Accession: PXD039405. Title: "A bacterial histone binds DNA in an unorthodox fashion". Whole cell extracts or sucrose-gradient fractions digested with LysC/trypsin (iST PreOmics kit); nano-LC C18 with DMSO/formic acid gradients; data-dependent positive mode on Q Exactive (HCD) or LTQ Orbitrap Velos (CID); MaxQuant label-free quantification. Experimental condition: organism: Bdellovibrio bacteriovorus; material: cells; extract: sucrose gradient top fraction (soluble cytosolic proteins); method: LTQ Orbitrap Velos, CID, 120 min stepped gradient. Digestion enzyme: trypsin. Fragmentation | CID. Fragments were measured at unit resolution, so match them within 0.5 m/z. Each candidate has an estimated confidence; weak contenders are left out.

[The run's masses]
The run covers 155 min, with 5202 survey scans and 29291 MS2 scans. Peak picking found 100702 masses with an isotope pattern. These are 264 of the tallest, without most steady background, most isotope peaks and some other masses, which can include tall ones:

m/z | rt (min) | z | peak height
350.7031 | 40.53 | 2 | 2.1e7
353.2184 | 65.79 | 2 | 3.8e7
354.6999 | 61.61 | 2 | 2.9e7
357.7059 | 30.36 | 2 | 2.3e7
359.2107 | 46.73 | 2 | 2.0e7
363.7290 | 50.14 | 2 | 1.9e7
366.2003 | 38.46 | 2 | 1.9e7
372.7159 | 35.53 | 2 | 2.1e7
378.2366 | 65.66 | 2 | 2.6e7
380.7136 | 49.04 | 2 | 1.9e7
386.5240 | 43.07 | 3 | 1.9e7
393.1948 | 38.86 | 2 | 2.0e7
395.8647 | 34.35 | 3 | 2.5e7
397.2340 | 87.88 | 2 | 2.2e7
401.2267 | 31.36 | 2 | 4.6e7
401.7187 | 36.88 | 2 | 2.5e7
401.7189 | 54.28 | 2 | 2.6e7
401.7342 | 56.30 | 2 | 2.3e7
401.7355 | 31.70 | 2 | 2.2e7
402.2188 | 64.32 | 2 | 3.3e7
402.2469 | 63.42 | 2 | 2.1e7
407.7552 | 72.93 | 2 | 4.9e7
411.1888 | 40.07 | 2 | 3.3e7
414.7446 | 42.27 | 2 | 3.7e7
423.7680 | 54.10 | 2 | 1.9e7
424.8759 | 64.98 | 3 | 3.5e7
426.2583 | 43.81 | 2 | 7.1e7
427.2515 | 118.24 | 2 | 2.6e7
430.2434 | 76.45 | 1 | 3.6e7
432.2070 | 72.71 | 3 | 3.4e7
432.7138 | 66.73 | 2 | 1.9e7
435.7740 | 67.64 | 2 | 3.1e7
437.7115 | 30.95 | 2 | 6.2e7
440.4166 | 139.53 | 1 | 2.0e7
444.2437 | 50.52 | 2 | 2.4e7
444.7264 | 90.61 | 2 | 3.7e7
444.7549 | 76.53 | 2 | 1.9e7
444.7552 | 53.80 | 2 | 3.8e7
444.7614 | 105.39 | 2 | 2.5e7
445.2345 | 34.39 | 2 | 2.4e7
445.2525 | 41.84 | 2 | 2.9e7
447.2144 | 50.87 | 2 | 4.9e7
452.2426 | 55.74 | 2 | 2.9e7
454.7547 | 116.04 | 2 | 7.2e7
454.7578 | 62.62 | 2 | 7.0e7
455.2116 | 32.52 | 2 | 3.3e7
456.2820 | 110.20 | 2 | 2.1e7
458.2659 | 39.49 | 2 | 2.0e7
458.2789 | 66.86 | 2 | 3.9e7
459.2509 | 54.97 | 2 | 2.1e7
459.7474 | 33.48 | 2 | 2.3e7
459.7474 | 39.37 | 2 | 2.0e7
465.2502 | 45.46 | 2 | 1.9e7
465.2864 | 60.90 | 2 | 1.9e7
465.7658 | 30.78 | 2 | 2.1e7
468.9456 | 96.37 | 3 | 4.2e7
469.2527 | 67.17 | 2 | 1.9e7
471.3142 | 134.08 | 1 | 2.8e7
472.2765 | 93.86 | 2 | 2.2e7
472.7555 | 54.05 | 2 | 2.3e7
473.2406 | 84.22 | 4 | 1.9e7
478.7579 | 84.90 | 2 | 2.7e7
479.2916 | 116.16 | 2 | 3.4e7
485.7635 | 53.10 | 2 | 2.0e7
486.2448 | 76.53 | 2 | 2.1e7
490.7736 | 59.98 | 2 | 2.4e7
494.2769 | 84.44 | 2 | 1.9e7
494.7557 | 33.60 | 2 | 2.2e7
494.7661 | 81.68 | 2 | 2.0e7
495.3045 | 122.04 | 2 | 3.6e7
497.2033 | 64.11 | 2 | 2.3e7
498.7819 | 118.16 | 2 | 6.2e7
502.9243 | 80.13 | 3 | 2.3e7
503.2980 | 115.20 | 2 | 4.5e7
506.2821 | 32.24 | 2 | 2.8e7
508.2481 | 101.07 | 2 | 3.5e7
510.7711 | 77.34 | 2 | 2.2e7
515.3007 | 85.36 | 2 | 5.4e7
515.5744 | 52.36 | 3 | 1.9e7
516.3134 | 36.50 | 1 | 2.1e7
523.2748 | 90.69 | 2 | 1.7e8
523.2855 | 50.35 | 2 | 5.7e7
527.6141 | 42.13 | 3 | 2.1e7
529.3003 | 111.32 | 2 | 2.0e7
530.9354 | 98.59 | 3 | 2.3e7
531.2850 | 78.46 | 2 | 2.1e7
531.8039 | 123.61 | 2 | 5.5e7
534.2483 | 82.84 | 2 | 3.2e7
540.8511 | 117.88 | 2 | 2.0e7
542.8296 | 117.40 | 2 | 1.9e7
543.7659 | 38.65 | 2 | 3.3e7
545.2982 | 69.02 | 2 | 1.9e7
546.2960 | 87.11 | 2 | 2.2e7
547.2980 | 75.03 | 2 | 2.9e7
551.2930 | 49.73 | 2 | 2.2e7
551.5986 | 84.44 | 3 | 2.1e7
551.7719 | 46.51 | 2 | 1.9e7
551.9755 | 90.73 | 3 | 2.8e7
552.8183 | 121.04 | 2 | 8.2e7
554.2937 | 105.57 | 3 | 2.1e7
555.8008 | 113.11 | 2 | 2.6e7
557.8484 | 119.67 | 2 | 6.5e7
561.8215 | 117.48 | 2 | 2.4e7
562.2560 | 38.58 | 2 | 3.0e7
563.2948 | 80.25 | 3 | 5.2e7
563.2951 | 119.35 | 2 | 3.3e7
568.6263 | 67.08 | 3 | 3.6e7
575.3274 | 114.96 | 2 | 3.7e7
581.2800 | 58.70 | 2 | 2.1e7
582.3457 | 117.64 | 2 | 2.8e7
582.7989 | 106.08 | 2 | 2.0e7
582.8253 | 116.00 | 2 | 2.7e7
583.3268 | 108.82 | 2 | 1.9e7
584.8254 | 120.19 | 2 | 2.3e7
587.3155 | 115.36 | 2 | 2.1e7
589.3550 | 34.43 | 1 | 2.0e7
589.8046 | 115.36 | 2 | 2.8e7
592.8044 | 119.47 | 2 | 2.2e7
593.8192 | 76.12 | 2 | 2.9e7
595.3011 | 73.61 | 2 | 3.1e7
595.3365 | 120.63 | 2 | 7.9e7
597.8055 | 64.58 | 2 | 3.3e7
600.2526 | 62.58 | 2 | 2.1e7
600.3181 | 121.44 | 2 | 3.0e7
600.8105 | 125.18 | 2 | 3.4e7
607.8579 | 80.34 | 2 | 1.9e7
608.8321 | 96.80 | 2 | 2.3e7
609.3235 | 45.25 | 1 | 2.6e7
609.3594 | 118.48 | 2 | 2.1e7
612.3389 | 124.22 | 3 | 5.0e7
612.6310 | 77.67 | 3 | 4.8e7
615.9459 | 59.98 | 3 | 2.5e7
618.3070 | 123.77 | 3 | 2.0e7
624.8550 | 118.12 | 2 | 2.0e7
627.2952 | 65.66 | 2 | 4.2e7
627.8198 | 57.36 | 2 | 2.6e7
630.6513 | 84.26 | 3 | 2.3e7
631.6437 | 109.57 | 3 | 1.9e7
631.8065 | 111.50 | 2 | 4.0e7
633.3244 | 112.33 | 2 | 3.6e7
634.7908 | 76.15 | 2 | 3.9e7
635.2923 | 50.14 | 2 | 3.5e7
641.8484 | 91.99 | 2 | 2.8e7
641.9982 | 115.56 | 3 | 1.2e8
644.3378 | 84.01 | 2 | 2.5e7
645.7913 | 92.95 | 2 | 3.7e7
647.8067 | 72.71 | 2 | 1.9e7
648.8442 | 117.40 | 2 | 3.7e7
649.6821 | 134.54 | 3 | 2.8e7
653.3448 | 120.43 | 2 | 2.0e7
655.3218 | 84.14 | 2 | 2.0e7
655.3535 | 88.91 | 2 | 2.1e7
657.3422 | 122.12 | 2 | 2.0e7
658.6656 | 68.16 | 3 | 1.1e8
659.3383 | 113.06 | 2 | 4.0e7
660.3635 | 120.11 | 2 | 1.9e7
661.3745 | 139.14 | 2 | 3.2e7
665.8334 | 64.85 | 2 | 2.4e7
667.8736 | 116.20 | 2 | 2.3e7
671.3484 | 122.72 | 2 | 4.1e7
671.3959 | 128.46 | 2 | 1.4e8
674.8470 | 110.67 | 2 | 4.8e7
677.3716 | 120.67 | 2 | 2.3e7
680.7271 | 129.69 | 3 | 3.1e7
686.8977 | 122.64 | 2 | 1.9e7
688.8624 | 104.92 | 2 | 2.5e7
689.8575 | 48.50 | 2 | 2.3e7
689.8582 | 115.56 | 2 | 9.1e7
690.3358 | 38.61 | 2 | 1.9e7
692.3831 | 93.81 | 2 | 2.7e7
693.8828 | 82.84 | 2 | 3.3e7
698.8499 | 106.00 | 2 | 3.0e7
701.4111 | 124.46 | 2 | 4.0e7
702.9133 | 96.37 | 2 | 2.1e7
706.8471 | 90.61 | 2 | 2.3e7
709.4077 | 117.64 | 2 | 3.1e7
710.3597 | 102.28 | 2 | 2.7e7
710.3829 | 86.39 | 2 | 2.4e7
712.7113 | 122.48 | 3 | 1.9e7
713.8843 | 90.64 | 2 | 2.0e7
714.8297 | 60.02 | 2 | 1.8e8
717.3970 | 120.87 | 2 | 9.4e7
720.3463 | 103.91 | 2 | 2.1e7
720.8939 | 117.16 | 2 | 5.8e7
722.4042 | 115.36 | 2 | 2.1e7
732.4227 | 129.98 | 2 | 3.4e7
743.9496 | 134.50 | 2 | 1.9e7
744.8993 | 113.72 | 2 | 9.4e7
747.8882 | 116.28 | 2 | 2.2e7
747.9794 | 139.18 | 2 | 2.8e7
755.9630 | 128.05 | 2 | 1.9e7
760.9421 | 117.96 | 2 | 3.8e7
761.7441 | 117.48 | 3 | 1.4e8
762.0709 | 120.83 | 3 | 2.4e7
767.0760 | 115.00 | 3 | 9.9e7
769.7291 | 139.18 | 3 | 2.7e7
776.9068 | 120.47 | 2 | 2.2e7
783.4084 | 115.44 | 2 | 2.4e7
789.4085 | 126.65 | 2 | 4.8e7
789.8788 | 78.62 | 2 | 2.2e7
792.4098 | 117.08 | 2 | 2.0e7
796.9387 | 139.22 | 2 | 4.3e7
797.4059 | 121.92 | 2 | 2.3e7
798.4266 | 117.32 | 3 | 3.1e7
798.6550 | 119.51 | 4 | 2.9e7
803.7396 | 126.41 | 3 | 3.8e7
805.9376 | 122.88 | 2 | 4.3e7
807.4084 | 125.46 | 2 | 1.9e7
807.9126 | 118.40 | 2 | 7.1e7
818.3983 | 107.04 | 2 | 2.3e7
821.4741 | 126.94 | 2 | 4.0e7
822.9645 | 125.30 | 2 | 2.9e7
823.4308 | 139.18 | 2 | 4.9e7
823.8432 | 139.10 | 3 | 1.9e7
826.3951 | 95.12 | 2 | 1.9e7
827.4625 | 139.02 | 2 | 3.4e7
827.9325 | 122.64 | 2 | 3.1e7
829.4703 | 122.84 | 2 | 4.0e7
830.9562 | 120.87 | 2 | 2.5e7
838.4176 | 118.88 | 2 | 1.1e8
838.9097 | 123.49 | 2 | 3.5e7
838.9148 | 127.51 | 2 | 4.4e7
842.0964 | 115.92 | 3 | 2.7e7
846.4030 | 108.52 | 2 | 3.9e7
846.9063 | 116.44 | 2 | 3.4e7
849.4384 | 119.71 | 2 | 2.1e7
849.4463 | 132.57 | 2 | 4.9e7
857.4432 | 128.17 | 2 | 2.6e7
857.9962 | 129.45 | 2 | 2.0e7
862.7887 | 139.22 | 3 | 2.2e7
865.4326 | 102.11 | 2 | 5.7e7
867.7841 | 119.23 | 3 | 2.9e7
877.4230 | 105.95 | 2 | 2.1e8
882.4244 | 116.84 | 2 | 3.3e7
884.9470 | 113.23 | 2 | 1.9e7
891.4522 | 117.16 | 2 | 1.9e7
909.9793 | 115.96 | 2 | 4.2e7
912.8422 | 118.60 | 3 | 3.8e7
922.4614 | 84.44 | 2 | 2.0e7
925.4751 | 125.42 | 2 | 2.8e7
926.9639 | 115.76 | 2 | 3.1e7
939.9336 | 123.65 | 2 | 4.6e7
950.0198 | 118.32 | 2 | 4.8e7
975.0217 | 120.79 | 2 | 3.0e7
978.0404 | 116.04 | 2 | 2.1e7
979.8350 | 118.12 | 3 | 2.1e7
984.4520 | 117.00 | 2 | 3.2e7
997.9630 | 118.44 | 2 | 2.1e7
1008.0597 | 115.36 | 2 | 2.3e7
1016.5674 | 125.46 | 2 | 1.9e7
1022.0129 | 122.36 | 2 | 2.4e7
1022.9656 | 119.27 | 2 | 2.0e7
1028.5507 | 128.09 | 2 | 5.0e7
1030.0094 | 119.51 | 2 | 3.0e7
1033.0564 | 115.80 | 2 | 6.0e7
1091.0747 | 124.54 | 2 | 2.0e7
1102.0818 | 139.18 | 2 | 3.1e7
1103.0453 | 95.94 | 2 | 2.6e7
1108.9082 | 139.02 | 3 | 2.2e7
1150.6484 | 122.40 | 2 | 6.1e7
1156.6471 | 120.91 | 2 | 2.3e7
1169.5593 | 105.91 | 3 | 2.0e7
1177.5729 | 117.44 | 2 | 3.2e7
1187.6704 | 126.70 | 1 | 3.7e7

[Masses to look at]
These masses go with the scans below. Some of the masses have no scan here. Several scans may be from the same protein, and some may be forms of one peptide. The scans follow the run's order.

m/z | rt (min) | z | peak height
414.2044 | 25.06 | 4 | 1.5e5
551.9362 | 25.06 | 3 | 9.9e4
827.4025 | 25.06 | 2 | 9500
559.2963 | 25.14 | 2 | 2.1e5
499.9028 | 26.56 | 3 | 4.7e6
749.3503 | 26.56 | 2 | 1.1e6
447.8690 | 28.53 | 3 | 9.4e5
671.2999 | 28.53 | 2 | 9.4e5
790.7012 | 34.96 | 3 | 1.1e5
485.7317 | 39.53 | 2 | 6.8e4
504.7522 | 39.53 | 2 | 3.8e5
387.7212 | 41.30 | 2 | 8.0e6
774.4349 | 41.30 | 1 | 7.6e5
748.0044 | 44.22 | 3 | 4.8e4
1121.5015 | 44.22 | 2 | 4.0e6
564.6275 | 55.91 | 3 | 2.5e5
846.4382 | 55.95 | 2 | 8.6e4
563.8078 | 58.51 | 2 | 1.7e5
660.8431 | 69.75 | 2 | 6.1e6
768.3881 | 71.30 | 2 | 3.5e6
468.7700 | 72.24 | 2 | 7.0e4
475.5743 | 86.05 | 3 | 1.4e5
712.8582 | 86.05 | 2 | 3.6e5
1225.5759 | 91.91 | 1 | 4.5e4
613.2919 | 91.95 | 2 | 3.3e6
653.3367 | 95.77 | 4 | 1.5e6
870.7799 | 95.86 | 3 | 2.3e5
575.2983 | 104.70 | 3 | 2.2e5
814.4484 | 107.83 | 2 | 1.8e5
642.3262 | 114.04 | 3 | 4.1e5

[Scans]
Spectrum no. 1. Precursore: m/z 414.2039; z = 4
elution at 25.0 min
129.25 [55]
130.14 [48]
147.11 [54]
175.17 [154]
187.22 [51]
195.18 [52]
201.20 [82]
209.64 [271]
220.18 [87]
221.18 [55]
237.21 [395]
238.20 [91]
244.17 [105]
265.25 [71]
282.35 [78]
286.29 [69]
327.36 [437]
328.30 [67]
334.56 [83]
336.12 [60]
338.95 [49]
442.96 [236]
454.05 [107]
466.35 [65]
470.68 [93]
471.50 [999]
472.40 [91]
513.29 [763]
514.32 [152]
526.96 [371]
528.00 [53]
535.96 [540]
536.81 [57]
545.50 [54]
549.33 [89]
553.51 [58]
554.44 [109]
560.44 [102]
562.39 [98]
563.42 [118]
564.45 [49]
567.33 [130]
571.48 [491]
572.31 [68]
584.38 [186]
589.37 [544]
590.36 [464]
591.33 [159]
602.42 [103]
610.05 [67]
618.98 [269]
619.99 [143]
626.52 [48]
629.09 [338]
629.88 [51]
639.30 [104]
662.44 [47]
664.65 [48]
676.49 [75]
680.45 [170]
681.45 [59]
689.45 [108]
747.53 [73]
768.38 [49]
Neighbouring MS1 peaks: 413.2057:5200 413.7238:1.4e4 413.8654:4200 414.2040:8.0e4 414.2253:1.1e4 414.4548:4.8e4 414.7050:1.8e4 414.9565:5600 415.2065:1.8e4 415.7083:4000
Interpretation: RAVADAEGHAEEDKR, confident, 99%
Interpreted peaks:
175.17,y1
209.64,y3 2+
747.53,y6
442.96,y7 2+
471.50,y8 2+
535.96,y9 2+
571.48,y10 2+
629.09,y11 2+
327.36,b3
513.29,b5
584.38,b6
554.44,b11 2+
618.98,b12 2+
286.29,y2-NH3
567.33,b6-NH3
129.25,a1
514.32,b5 M+1

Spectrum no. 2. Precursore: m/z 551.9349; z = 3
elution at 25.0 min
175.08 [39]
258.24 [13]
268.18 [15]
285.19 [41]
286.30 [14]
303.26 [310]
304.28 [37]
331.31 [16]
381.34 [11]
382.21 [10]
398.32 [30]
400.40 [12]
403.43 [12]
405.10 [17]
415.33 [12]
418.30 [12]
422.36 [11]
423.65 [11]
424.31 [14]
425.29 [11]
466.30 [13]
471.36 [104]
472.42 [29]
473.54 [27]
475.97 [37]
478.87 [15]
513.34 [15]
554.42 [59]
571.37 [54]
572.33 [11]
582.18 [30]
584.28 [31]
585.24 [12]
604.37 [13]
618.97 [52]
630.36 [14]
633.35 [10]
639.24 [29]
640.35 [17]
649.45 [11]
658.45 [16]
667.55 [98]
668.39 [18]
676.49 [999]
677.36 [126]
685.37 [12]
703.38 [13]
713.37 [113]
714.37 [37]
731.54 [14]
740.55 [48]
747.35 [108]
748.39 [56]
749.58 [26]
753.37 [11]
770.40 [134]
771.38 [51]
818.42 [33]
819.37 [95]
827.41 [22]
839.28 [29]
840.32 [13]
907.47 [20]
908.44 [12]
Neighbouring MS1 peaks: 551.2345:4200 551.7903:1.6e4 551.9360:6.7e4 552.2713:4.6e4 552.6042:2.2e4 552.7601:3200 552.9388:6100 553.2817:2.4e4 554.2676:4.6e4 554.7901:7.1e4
Same neutral mass as scan 1, at another charge and at about the same time. The peaks in common include scan 1's b6, b11 2+, b12 2+, y1, y6, y8 2+ and y10 2+.
Interpretation: RAVADAEGHAEEDKR, confident, 99%
Interpreted peaks:
175.08,y1
303.26,y2
747.35,y6
471.36,y8 2+
571.37,y10 2+
398.32,b4
584.28,b6
713.37,b7
770.40,b8
907.47,b9
554.42,b11 2+
618.97,b12 2+
676.49,b13 2+
285.19,y2-H2O
667.55,b13-H2O 2+
585.24,b6 M+1
714.37,b7 M+1
748.39,y6 M+1
771.38,b8 M+1
908.44,b9 M+1

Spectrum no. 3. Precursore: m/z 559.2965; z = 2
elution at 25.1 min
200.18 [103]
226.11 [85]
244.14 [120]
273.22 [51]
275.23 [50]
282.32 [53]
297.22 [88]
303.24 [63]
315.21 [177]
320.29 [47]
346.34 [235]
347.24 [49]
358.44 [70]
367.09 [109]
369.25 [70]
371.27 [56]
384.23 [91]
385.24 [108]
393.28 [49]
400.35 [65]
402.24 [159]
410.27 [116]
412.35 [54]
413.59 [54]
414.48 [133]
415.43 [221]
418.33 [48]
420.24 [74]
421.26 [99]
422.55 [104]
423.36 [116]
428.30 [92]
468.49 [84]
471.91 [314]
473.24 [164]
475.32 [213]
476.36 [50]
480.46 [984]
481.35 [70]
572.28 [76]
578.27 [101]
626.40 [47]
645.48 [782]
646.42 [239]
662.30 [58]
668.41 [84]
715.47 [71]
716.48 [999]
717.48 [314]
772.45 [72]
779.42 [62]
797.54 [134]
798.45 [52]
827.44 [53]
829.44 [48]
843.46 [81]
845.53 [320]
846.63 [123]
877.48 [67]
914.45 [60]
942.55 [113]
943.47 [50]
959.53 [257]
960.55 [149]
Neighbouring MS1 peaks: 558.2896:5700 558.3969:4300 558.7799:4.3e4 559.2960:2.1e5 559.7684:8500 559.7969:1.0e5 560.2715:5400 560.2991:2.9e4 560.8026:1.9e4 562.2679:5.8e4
Interpretation: SANEAVAEAKK, confident, 99%
Interpreted peaks:
275.23,y2
346.34,y3
475.32,y4
645.48,y6
716.48,y7
845.53,y8
423.36,y8 2+
959.53,y9
480.46,y9 2+
273.22,b3
402.24,b4
473.24,b5
572.28,b6
772.45,b8
843.46,b9
827.44,y8-H2O
414.48,y8-H2O 2+
942.55,y9-NH3
384.23,b4-H2O
385.24,b4-NH3
626.40,b7-NH3
476.36,y4 M+1
646.42,y6 M+1
717.48,y7 M+1
846.63,y8 M+1
943.47,y9-NH3 M+1
960.55,y9 M+1

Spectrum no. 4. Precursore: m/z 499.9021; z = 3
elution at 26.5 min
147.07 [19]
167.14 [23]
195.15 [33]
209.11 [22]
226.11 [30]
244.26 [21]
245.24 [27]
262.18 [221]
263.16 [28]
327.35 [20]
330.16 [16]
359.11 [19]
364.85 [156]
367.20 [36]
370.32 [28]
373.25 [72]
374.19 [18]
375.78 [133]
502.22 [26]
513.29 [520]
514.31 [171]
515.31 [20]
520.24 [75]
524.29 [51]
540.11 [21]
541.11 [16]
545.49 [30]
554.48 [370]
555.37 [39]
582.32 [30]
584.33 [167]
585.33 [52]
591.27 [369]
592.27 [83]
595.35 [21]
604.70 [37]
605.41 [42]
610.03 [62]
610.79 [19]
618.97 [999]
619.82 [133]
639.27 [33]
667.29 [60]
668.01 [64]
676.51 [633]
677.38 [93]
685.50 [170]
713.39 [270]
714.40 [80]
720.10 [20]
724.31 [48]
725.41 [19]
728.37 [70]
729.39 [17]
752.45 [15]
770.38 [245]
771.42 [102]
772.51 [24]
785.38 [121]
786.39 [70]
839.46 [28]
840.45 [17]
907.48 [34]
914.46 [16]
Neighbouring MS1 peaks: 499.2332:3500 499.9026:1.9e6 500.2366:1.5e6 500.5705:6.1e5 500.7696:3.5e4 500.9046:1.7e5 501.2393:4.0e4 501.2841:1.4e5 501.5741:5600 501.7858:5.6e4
Relative to scan 2, this peptide measures about 156.10 Da lighter. Recurring here: scan 2's b6, b7, b8, b9, b11 2+, b12 2+ and b13 2+. Moved by the same mass: that scan's y6 to 591.27 (y5 here).
Interpretation: RAVADAEGHAEEDK, confident, 99%
Interpreted peaks:
262.18,y2
520.24,y4
591.27,y5
728.37,y6
364.85,y6 2+
785.38,y7
914.46,y8
513.29,b5
584.33,b6
713.39,b7
770.38,b8
907.48,b9
554.48,b11 2+
618.97,b12 2+
676.51,b13 2+
373.25,y3-H2O
502.22,y4-H2O
370.32,a4
374.19,y3-H2O M+1
514.31,b5 M+1
585.33,b6 M+1
592.27,y5 M+1
714.40,b7 M+1
729.39,y6 M+1
771.42,b8 M+1
786.39,y7 M+1

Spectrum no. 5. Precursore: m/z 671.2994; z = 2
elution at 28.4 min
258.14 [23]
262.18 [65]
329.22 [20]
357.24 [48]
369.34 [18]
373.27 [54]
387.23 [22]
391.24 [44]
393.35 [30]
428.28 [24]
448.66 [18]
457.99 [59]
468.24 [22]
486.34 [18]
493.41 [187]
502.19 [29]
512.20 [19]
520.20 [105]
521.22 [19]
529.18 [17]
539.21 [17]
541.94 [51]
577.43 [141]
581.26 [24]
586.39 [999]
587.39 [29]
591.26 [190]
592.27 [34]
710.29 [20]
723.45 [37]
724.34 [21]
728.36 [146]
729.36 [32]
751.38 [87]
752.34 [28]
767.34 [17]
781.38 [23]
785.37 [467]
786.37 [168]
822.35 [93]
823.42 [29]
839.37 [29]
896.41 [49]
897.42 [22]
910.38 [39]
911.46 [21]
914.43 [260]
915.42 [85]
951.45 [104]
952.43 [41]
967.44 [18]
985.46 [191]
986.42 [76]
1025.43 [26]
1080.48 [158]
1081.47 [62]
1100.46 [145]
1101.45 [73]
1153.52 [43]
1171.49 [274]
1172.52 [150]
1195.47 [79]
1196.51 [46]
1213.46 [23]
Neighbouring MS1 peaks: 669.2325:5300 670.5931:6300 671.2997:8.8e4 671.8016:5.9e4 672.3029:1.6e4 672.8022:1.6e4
Compared with scan 4, this peptide measures about 156.10 Da lighter. The peaks in common include scan 4's y2, y4, y5, y6, y7 and y8. Shifted by that mass: scan 4's b5 to 357.24 (b4 here), b6 to 428.28 (b5 here), b9 to 751.38 (b8 here).
Interpretation: AVADAEGHAEEDK, confident, 99%
Interpreted peaks:
262.18,y2
391.24,y3
520.20,y4
591.26,y5
728.36,y6
785.37,y7
393.35,y7 2+
914.43,y8
985.46,y9
493.41,y9 2+
1100.46,y10
1171.49,y11
586.39,y11 2+
357.24,b4
428.28,b5
751.38,b8
822.35,b9
951.45,b10
1080.48,b11
1195.47,b12
373.27,y3-H2O
502.19,y4-H2O
710.29,y6-H2O
767.34,y7-H2O
896.41,y8-H2O
967.44,y9-H2O
1153.52,y11-H2O
577.43,y11-H2O 2+
329.22,a4
723.45,a8
521.22,y4 M+1
592.27,y5 M+1
729.36,y6 M+1
752.34,b8 M+1
786.37,y7 M+1
823.42,b9 M+1
915.42,y8 M+1
952.43,b10 M+1
986.42,y9 M+1
1081.47,b11 M+1
1101.45,y10 M+1
1172.52,y11 M+1
1196.51,b12 M+1

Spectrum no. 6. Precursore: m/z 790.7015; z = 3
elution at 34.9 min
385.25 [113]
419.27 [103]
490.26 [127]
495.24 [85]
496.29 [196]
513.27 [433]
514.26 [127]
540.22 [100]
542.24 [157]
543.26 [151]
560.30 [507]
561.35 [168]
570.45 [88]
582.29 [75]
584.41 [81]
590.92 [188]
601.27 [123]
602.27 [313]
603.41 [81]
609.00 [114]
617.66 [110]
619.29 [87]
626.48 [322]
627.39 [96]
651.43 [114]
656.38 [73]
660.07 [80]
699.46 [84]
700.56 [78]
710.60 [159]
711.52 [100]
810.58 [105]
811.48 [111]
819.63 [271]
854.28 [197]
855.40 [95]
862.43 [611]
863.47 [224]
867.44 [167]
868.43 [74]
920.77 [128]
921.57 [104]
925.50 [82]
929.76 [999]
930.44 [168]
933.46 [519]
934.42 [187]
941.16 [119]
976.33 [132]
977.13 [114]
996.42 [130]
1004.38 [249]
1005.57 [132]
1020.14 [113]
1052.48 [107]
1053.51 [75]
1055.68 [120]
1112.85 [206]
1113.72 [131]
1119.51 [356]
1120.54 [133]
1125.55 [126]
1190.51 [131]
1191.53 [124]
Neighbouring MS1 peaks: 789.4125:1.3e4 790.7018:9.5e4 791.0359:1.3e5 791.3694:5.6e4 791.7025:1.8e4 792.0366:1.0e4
Interpretation: KQGAQPGAEGQQADAAEGGEASANK, confident, 99%
Interpreted peaks:
419.27,y4
490.26,y5
619.29,y6
862.43,y9
933.46,y10
1004.38,y11
1119.51,y12
560.30,y12 2+
1190.51,y13
660.07,y14 2+
929.76,y20 2+
385.25,b4
513.27,b5
867.44,b9
1052.48,b11
590.92,b12 2+
626.48,b13 2+
819.63,b17 2+
941.16,b20 2+
1055.68,b23 2+
601.27,y6-H2O
602.27,y6-NH3
495.24,b5-H2O
496.29,b5-NH3
810.58,b17-H2O 2+
1020.14,b22 2+ or y22-H2O 2+
514.26,b5 M+1
603.41,y6-NH3 M+1
863.47,y9 M+1
868.43,b9 M+1
934.42,y10 M+1
1005.57,y11 M+1
1053.51,b11 M+1
1120.54,y12 M+1

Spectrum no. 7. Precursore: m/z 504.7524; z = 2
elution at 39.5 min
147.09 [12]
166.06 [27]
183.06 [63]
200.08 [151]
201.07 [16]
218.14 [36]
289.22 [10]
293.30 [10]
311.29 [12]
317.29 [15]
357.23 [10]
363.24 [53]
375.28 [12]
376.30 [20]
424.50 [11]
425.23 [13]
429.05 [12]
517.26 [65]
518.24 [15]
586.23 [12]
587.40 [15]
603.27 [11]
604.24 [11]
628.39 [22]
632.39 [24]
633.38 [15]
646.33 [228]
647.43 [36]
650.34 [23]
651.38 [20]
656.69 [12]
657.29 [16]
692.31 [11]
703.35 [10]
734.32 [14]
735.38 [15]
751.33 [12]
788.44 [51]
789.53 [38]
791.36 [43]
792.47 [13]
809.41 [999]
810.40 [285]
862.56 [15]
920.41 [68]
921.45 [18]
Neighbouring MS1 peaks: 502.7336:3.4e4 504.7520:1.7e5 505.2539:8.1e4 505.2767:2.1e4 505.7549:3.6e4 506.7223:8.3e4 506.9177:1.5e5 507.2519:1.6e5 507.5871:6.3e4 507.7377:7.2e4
Interpretation: AQYEEAVAK, confident, 99%
Interpreted peaks:
218.14,y2
517.26,y5
646.33,y6
809.41,y7
200.08,b2
363.24,b3
628.39,y6-H2O
920.41,y8-NH3
183.06,b2-NH3
518.24,y5 M+1
647.43,y6 M+1
810.40,y7 M+1
921.45,y8-NH3 M+1

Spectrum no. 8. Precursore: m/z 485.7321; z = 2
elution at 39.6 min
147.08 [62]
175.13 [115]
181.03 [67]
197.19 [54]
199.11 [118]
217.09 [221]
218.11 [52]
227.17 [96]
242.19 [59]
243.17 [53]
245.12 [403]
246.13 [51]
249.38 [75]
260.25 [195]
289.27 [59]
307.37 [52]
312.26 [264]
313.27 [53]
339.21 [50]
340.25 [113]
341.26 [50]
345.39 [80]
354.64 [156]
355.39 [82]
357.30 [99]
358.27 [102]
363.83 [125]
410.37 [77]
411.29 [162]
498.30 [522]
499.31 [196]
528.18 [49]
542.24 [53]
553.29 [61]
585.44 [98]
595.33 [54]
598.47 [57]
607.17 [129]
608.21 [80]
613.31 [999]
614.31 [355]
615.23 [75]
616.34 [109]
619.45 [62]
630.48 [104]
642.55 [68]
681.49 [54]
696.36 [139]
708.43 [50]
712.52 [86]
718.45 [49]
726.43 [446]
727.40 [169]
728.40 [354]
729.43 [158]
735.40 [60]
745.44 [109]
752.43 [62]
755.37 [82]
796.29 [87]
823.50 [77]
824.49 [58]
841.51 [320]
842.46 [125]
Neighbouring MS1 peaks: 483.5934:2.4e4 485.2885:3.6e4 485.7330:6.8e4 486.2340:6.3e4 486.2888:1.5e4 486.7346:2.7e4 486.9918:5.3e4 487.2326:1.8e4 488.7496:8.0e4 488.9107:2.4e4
Interpretation: DELDSVHR, confident, 99%
Interpreted peaks:
175.13,y1
312.26,y2
411.29,y3
498.30,y4
613.31,y5
307.37,y5 2+
726.43,y6
363.83,y6 2+
245.12,b2
358.27,b3
796.29,b7
595.33,y5-H2O
708.43,y6-H2O
227.17,b2-H2O
340.25,b3-H2O
542.24,b5-H2O
217.09,a2
499.31,y4 M+1
614.31,y5 M+1
727.40,y6 M+1

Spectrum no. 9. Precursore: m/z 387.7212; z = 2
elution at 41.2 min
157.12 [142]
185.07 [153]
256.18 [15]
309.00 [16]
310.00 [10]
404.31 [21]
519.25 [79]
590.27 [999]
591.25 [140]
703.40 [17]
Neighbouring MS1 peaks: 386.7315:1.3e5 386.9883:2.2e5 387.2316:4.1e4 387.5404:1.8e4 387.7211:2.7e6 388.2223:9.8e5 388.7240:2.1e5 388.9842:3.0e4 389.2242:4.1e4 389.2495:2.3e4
Interpretation: ALADSGLK, confident, 99%
Interpreted peaks:
404.31,y4
519.25,y5
590.27,y6
703.40,y7
185.07,b2
256.18,b3
157.12,a2
591.25,y6 M+1

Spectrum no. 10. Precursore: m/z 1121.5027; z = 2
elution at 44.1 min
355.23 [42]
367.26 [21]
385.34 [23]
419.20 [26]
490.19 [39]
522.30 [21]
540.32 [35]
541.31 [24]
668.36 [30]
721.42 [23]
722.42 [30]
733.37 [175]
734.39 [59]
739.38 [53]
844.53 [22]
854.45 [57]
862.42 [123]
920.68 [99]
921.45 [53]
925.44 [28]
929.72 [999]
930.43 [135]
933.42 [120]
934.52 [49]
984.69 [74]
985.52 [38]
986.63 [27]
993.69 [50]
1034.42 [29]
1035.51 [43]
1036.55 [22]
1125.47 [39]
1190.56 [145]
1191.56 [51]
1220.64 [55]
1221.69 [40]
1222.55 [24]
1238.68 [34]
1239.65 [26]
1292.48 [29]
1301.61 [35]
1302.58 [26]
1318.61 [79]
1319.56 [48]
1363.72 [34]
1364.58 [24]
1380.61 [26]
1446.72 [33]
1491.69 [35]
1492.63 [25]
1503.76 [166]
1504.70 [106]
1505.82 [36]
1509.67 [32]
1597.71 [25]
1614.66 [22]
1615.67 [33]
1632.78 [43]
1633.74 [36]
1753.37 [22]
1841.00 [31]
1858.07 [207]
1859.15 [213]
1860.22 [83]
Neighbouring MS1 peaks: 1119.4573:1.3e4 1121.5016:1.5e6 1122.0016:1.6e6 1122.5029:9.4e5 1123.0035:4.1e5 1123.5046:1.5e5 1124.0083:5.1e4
Relative to scan 6, this peptide measures about 128.09 Da lighter. Shared peaks include that scan's y4, y5, y9, y10, y13 and y20 2+. Moved by the same mass: that scan's b5 to 385.34 (b4 here), b9 to 739.38 (b8 here).
Interpretation: QGAQPGAEGQQADAAEGGEASANK, confident, 99%
Interpreted peaks:
419.20,y4
490.19,y5
733.37,y8
862.42,y9
933.42,y10
1190.56,y13
1318.61,y14
1446.72,y15
1503.76,y16
1632.78,y17
929.72,y20 2+
993.69,y21 2+
385.34,b4
739.38,b8
1238.68,b13
1380.61,b15
1509.67,b16
1301.61,y14-NH3
1614.66,y17-H2O
1615.67,y17-NH3
920.68,y20-H2O 2+
367.26,b4-H2O
522.30,b6-NH3
721.42,b8-H2O
722.42,b8-NH3
1034.42,b11-H2O
1035.51,b11-NH3
1220.64,b13-H2O
1363.72,b15-NH3
1491.69,b16-H2O
734.39,y8 M+1
934.52,y10 M+1
1036.55,b11-NH3 M+1
1191.56,y13 M+1
1239.65,b13 M+1
1302.58,y14-NH3 M+1
1319.56,y14 M+1
1364.58,b15-NH3 M+1
1504.70,y16 M+1
1633.74,y17 M+1

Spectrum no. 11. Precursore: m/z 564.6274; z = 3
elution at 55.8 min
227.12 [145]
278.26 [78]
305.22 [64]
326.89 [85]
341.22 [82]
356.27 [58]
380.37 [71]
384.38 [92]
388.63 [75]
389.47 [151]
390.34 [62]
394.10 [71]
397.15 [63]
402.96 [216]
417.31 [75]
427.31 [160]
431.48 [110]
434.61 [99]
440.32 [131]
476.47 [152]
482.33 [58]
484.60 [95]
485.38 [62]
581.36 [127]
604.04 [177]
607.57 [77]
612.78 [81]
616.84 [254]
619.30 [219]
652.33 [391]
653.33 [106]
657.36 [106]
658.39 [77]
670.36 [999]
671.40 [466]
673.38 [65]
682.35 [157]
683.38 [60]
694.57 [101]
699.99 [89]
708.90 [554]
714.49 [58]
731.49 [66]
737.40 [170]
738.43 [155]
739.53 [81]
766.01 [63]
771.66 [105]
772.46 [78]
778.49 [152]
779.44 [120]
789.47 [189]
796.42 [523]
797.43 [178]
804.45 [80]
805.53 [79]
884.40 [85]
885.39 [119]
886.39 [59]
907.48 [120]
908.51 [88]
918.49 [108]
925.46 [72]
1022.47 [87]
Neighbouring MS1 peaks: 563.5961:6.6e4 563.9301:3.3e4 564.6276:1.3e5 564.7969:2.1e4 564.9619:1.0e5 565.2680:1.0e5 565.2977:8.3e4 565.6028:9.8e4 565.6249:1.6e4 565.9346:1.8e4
Interpretation: RQAVTNPENTIYSAK, confident, 99%
Interpreted peaks:
305.22,y3
581.36,y5
682.35,y6
796.42,y7
925.46,y8
1022.47,y9
619.30,y11 2+
356.27,b3
670.36,b6
384.38,b7 2+
612.78,b11 2+
694.57,b12 2+
652.33,b6-H2O
604.04,b11-H2O 2+
427.31,a4
653.33,b6-H2O M+1
671.40,b6 M+1
683.38,y6 M+1
797.43,y7 M+1

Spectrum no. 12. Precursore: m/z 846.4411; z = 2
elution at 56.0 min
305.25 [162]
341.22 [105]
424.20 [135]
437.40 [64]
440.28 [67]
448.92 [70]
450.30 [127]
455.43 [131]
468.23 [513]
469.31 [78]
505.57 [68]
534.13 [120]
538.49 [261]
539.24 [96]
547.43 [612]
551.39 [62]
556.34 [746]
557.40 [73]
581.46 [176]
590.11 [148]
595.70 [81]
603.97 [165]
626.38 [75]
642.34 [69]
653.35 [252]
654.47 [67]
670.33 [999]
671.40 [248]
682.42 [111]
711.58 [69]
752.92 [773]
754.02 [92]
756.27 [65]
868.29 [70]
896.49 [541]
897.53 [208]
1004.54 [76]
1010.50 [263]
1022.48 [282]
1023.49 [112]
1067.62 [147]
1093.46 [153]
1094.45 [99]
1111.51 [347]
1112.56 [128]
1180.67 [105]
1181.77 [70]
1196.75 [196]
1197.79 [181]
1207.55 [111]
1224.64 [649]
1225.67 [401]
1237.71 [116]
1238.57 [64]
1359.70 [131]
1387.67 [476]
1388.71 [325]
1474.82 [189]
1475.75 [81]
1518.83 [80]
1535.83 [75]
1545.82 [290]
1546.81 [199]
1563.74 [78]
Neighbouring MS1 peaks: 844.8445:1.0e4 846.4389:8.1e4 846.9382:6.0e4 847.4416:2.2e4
The same neutral mass as scan 11, in a different charge state and at about the same time. Shared peaks include scan 11's b6, y3, y5, y6 and y9.
Interpretation: RQAVTNPENTIYSAK, confident, 99%
Interpreted peaks:
305.25,y3
468.23,y4
581.46,y5
682.42,y6
1022.48,y9
1237.71,y11
1535.83,y14
455.43,b4
556.34,b5
670.33,b6
896.49,b8
448.92,b8 2+
1010.50,b9
1111.51,b10
1224.64,b11
1387.67,b12
1474.82,b13
1545.82,b14
450.30,y4-H2O
1004.54,y9-H2O
1518.83,y14-NH3
437.40,b4-H2O
653.35,b6-NH3
1093.46,b10-H2O
1207.55,b11-NH3
642.34,a6
1359.70,a12
469.31,y4 M+1
557.40,b5 M+1
654.47,b6-NH3 M+1
671.40,b6 M+1
897.53,b8 M+1
1023.49,y9 M+1
1094.45,b10-H2O M+1
1112.56,b10 M+1
1225.67,b11 M+1
1238.57,y11 M+1
1388.71,b12 M+1
1475.75,b13 M+1
1546.81,b14 M+1

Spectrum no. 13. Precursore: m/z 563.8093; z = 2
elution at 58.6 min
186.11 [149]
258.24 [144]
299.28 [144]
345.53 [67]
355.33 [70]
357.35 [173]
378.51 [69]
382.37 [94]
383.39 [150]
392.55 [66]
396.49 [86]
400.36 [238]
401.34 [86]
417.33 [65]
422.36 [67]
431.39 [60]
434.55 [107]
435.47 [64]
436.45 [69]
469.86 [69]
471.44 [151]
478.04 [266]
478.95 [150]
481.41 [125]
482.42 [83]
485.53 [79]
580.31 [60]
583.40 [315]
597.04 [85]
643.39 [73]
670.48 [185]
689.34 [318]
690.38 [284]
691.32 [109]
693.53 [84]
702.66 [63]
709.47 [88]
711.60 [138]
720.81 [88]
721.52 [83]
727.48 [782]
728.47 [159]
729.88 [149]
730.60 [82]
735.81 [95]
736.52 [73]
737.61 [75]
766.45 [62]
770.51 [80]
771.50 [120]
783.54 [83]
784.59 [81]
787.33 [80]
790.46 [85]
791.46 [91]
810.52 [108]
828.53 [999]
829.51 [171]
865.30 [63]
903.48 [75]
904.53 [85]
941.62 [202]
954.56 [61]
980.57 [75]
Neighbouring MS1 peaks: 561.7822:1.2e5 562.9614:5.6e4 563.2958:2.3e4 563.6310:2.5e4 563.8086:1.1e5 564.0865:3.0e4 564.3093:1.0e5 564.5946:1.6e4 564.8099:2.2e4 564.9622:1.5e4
Interpretation: ANITGSPEPLK, probable, 95%
Interpreted peaks:
357.35,y3
583.40,y5
670.48,y6
727.48,y7
828.53,y8
941.62,y9
471.44,y9 2+
186.11,b2
299.28,b3
400.36,b4
770.51,b8
980.57,b10
709.47,y7-H2O
355.33,y7-H2O 2+
810.52,y8-H2O
382.37,b4-H2O
401.34,b4 M+1
728.47,y7 M+1
829.51,y8 M+1

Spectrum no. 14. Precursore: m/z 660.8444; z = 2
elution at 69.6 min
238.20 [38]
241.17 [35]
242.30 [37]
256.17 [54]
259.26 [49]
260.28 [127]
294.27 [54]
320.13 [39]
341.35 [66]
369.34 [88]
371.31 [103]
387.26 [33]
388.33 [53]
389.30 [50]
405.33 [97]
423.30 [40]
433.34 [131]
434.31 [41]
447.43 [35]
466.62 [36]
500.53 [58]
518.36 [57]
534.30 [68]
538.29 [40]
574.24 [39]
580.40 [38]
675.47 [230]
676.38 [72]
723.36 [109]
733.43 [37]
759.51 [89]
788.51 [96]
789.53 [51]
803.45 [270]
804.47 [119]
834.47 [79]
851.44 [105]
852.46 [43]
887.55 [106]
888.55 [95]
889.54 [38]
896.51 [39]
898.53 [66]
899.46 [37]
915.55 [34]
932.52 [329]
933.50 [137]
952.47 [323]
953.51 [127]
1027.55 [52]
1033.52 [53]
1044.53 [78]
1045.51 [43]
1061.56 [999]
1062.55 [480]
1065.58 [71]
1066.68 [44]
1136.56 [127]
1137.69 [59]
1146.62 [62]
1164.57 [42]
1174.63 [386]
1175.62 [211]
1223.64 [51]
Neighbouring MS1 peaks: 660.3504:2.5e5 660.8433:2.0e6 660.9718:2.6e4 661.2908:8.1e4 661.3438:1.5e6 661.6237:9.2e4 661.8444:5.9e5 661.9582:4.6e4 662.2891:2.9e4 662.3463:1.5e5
Interpretation: RFEEIQEEIK, confident, 99%
Interpreted peaks:
260.28,y2
389.30,y3
518.36,y4
759.51,y6
888.55,y7
1164.57,y9
433.34,b3
675.47,b5
803.45,b6
932.52,b7
1061.56,b8
1174.63,b9
242.30,y2-H2O
915.55,b7-NH3
1044.53,b8-NH3
405.33,a3
534.30,a4
371.31,y3-H2O or y6-H2O 2+
434.31,b3 M+1
676.38,b5 M+1
804.47,b6 M+1
889.54,y7 M+1
933.50,b7 M+1
1045.51,b8-NH3 M+1
1062.55,b8 M+1
1175.62,b9 M+1

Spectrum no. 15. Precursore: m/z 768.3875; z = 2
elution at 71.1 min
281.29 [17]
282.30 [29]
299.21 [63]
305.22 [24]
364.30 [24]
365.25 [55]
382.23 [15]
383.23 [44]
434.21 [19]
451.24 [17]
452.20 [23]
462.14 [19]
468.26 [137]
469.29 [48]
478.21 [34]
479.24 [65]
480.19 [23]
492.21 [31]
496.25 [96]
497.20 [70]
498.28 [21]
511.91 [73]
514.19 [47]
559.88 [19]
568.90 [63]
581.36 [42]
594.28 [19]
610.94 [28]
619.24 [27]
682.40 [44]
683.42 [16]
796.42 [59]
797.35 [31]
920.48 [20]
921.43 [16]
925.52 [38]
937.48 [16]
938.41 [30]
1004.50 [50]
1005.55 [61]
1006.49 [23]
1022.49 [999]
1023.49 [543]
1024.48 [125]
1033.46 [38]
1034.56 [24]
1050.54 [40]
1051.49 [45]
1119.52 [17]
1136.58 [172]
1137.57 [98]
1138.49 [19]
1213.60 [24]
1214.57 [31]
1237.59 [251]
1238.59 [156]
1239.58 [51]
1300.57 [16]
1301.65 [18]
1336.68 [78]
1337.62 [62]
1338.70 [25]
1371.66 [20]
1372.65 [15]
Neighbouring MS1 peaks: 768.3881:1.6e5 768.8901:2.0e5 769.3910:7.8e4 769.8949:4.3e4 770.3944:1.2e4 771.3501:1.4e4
Relative to scan 11, this peptide measures about 156.10 Da lighter. Shared peaks include that scan's y3, y5, y6, y7, y8 and y9. Shifted by that mass: scan 11's b6 to 514.19 (b5 here).
Interpretation: QAVTNPENTIYSAK, confident, 99%
Interpreted peaks:
305.22,y3
468.26,y4
581.36,y5
682.40,y6
796.42,y7
925.52,y8
1022.49,y9
511.91,y9 2+
1136.58,y10
568.90,y10 2+
1237.59,y11
1336.68,y12
299.21,b3
514.19,b5
1004.50,y9-H2O
1005.55,y9-NH3
382.23,b4-H2O
383.23,b4-NH3
496.25,b5-H2O
594.28,b6-NH3
937.48,b9-H2O
938.41,b9-NH3
1050.54,b10-H2O
1051.49,b10-NH3
1213.60,b11-H2O
1214.57,b11-NH3
1300.57,b12-H2O
1301.65,b12-NH3
1371.66,b13-H2O
469.29,y4 M+1
683.42,y6 M+1
797.35,y7 M+1
1006.49,y9-NH3 M+1
1023.49,y9 M+1
1137.57,y10 M+1
1238.59,y11 M+1
1337.62,y12 M+1

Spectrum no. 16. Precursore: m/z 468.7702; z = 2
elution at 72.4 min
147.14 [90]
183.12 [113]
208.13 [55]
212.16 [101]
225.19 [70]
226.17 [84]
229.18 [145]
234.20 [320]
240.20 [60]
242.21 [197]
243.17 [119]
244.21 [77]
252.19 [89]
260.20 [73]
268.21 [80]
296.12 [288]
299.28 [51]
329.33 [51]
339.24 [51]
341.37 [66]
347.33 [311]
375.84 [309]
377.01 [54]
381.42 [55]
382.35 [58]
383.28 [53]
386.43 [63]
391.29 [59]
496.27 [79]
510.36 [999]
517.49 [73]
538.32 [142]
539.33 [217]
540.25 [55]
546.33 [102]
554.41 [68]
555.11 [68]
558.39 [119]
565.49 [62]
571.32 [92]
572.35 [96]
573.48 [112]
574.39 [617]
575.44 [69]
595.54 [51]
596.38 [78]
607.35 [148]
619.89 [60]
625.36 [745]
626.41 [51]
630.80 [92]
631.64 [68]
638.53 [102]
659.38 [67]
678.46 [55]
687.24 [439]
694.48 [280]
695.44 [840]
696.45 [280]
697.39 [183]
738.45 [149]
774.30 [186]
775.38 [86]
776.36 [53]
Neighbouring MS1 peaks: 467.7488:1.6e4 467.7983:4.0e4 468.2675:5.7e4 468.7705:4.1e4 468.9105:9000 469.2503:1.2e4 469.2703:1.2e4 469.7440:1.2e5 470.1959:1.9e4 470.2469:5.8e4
Interpretation: unassigned

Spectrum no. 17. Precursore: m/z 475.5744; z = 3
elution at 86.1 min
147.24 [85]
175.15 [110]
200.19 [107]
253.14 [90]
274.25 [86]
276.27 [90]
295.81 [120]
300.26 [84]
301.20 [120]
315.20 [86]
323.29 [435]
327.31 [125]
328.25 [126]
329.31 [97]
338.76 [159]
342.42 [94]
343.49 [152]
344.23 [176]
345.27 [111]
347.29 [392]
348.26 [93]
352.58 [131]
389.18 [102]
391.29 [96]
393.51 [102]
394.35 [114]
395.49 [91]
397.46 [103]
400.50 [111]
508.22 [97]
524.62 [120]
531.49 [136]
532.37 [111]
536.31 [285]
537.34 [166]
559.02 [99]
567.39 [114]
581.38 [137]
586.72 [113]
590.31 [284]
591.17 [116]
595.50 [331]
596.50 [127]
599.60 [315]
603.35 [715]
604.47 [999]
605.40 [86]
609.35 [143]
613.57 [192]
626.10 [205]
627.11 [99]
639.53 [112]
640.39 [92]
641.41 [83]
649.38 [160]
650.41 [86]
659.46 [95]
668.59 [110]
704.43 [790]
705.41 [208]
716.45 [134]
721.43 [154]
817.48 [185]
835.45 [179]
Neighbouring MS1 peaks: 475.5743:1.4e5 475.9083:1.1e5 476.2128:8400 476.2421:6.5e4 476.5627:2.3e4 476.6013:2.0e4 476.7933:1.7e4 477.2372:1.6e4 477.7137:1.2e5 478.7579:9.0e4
Interpretation: AKFDQMTEDLVK, confident, 98%
Interpreted peaks:
147.24,y1
603.35,y5
704.43,y6
835.45,y7
613.57,y10 2+
200.19,b2
347.29,b3
295.81,b5 2+
721.43,b6
604.47,y10-H2O 2+
590.31,b5 or b10 2+
705.41,y6 M+1

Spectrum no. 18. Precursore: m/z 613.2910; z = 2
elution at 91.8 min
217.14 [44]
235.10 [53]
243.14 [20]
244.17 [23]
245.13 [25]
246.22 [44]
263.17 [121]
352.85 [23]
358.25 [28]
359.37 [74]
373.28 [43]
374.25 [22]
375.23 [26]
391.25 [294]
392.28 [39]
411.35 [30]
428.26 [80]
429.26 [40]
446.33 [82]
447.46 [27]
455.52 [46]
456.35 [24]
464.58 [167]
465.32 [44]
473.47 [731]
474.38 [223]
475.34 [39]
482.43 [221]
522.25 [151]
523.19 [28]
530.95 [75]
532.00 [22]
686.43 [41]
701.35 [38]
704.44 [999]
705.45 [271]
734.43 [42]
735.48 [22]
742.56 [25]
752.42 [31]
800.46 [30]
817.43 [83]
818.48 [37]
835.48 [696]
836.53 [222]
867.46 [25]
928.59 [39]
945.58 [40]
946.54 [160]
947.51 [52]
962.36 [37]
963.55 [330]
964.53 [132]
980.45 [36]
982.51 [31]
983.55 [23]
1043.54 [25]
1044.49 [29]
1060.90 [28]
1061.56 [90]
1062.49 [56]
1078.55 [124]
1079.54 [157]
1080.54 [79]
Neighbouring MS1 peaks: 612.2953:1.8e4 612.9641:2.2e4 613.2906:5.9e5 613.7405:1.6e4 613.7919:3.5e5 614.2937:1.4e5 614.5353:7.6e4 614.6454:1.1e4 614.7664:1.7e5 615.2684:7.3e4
Against scan 17, the neutral mass is about 199.13 Da lighter. The peaks in common include that scan's y6 and y7. Moved by the same mass: that scan's b6 to 522.25 (b4 here).
Interpretation: FDQMTEDLVK, confident, 99%
Interpreted peaks:
246.22,y2
359.37,y3
474.38,y4
704.44,y6
352.85,y6 2+
835.48,y7
963.55,y8
482.43,y8 2+
1078.55,y9
263.17,b2
391.25,b3
522.25,b4
752.42,b6
867.46,b7
980.45,b8
1079.54,b9
686.43,y6-H2O
817.43,y7-H2O
945.58,y8-H2O
946.54,y8-NH3
473.47,y8-H2O 2+
245.13,b2-H2O
373.28,b3-H2O
734.43,b6-H2O
962.36,b8-H2O
235.10,a2
1061.56,b9-H2O or y9-NH3
392.28,b3 M+1
475.34,y4 M+1
523.19,b4 M+1
705.45,y6 M+1
836.53,y7 M+1
947.51,y8-NH3 M+1
964.53,y8 M+1
1080.54,b9 M+1

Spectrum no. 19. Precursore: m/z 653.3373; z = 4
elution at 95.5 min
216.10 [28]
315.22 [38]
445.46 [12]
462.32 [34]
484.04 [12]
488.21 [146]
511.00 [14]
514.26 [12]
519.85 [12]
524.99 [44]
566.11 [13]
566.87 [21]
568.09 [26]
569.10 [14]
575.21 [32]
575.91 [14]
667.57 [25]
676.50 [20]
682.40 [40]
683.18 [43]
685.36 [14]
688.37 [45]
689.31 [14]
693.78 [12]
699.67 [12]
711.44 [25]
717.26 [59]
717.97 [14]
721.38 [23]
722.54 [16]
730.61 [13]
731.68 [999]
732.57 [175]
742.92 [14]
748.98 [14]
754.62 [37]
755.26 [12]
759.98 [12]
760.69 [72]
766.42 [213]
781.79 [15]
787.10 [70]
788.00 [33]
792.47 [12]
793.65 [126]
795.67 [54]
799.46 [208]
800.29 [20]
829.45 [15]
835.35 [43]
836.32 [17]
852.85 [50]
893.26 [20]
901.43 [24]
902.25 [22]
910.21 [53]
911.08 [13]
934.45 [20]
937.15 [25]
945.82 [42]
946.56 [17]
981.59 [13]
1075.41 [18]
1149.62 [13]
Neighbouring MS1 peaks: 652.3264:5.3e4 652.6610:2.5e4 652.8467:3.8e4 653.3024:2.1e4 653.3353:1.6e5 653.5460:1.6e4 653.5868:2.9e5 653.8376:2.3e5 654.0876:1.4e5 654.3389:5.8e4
Interpretation: SQVFSTAADNQPAVDIHVLQGERK, confident, 99%
Interpreted peaks:
683.18,y12 2+
731.68,y13 2+
488.21,y13 3+
795.67,y14 2+
852.85,y15 2+
910.21,y16 2+
945.82,y17 2+
717.26,y20 3+
799.46,y22 3+
216.10,b2
315.22,b3
462.32,b4
721.38,b7
766.42,b15 2+ or y21 3+

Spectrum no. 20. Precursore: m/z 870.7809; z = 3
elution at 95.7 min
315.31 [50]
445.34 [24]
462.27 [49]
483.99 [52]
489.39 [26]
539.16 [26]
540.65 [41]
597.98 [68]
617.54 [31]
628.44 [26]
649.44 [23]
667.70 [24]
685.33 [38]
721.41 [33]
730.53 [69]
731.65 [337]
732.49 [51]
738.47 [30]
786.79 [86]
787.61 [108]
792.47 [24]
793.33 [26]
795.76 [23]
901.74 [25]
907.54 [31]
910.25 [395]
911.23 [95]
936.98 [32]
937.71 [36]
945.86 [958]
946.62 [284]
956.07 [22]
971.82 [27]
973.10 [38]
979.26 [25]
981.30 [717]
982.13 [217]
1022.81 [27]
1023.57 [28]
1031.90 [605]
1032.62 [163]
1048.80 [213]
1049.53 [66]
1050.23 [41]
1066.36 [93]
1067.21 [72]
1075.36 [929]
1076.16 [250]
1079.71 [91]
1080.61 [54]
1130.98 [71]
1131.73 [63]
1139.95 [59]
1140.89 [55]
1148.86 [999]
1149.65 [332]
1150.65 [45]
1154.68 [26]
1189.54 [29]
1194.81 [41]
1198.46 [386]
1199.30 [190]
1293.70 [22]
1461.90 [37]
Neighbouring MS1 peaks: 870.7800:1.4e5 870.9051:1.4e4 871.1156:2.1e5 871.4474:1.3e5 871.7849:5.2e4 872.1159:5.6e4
The same neutral mass as scan 19, at another charge and at about the same time. The peaks in common include scan 19's b3, b4, b7, y13 2+, y14 2+, y16 2+ and y17 2+.
Interpretation: SQVFSTAADNQPAVDIHVLQGERK, confident, 99%
Interpreted peaks:
489.39,y4
617.54,y5
730.53,y6
483.99,y8 2+
1079.71,y9
1194.81,y10
597.98,y10 2+
1293.70,y11
1461.90,y13
731.65,y13 2+
795.76,y14 2+
910.25,y16 2+
945.86,y17 2+
981.30,y18 2+
1031.90,y19 2+
1075.36,y20 2+
1148.86,y21 2+
1198.46,y22 2+
315.31,b3
462.27,b4
721.41,b7
792.47,b8
907.54,b9
1154.68,b22 2+
786.79,y14-H2O 2+
1066.36,y20-H2O 2+
1080.61,y9 M+1

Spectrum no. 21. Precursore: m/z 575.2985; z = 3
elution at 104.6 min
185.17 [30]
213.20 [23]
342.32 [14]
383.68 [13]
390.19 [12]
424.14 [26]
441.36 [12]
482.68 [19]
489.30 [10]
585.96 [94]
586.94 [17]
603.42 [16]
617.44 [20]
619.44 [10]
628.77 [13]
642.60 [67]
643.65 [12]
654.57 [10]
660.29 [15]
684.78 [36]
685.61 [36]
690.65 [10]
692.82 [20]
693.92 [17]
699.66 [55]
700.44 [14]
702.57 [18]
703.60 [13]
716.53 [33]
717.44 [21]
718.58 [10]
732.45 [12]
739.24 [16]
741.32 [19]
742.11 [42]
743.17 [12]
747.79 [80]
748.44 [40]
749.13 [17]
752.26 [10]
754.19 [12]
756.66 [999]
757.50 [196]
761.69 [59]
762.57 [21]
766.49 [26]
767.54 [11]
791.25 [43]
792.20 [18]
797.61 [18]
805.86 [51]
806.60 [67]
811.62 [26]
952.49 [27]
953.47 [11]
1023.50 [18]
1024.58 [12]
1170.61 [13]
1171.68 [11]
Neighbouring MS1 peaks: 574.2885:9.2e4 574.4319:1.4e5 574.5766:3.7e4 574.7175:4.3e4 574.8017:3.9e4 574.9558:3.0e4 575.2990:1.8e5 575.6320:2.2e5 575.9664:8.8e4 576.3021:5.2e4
Interpretation: LVNNLFAGEYHTAFK, confident, 99%
Interpreted peaks:
766.49,y6
952.49,y8
585.96,y10 2+
642.60,y11 2+
699.66,y12 2+
756.66,y13 2+
805.86,y14 2+
213.20,b2
748.44,y6-H2O
424.14,b4-NH3
811.62,b8-H2O
185.17,a2
747.79,y13-H2O 2+ or y13-NH3 2+
767.54,y6 M+1
953.47,y8 M+1

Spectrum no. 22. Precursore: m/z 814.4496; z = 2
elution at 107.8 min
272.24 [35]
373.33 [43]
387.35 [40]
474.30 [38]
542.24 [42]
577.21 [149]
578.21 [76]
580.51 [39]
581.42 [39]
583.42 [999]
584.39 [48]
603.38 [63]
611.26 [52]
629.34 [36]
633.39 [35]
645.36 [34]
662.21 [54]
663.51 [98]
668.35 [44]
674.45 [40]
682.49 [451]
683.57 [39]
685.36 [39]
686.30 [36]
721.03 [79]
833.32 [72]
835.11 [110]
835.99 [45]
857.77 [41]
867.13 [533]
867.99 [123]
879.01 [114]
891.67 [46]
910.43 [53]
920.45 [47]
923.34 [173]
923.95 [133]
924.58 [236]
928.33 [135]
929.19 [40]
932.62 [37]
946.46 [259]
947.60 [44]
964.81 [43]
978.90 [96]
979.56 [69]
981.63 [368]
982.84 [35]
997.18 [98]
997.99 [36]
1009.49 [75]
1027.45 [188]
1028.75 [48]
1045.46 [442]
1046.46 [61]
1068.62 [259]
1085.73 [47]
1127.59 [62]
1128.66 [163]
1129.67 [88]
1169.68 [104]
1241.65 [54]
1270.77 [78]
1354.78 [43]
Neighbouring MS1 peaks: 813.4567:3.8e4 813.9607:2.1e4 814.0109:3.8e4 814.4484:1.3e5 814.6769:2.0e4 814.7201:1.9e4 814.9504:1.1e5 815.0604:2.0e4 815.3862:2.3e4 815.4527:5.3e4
Interpretation: VEETTSGEIVPVIVR, confident, 99%
Interpreted peaks:
387.35,y3
583.42,y5
682.49,y6
924.58,y8
981.63,y9
1068.62,y10
1169.68,y11
1270.77,y12
833.32,b8
946.46,b9
1045.46,b10
1241.65,b12
1354.78,b13
542.24,b5-H2O
629.34,b6-H2O
928.33,b9-H2O
1027.45,b10-H2O
584.39,y5 M+1
683.57,y6 M+1
929.19,b9-H2O M+1
947.60,b9 M+1
1046.46,b10 M+1

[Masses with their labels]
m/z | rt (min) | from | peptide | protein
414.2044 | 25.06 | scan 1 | RAVADAEGHAEEDKR | dnaK
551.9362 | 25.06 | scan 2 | RAVADAEGHAEEDKR | dnaK
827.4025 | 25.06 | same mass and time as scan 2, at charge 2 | RAVADAEGHAEEDKR | dnaK
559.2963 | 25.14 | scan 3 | SANEAVAEAKK | dnaK
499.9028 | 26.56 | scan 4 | RAVADAEGHAEEDK | dnaK
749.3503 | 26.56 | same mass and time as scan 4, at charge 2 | RAVADAEGHAEEDK | dnaK
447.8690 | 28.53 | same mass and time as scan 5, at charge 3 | AVADAEGHAEEDK | dnaK
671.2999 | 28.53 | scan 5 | AVADAEGHAEEDK | dnaK
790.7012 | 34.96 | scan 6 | KQGAQPGAEGQQADAAEGGEASANK | dnaK
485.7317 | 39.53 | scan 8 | DELDSVHR | TPM domain-containing protein (Q6MNN5)
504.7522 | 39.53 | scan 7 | AQYEEAVAK | DUF58 domain-containing protein (Q6MJI1)
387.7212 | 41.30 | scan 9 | ALADSGLK | dnaK
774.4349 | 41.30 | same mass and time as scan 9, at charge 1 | ALADSGLK | dnaK
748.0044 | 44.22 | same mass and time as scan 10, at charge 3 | QGAQPGAEGQQADAAEGGEASANK | dnaK
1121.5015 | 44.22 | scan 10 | QGAQPGAEGQQADAAEGGEASANK | dnaK
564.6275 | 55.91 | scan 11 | RQAVTNPENTIYSAK | dnaK
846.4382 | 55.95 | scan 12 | RQAVTNPENTIYSAK | dnaK
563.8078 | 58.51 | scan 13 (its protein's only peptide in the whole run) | ANITGSPEPLK | fliS (rests on one peptide)
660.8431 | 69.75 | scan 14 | RFEEIQEEIK | dnaK
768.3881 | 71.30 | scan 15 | QAVTNPENTIYSAK | dnaK
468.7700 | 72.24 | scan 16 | not assigned | -
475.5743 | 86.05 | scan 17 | AKFDQMTEDLVK | dnaK
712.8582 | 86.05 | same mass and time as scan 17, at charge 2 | AKFDQMTEDLVK | dnaK
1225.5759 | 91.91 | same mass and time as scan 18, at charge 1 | FDQMTEDLVK | dnaK
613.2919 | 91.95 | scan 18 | FDQMTEDLVK | dnaK
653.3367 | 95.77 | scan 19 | SQVFSTAADNQPAVDIHVLQGERK | dnaK
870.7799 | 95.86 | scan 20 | SQVFSTAADNQPAVDIHVLQGERK | dnaK
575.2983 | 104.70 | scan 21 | LVNNLFAGEYHTAFK | DUF58 domain-containing protein (Q6MJI1)
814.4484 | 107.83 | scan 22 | VEETTSGEIVPVIVR | TPM domain-containing protein (Q6MNN5)
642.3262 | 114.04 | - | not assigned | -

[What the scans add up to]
- Scans 1, 2, 3, 4, 5, 6, 9, 10, 11, 12, 14, 15, 17, 18, 19 and 20: 13 peptides of Chaperone protein DnaK (dnaK, Q6MNF8). These scans cover residues 56-70, 76-85, 295-306, 315-322, 415-438, 506-520, 556-566 and 599-623 of its 637 residues.
- Scans 7 and 21: 2 peptides of DUF58 domain-containing protein (Bd2796, Q6MJI1). These scans cover residues 21-35 and 244-252 of its 289 residues.
- Scans 8 and 22: 2 peptides of TPM domain-containing protein (Bd1209, Q6MNN5). These scans cover residues 23-37 and 106-113 of its 215 residues.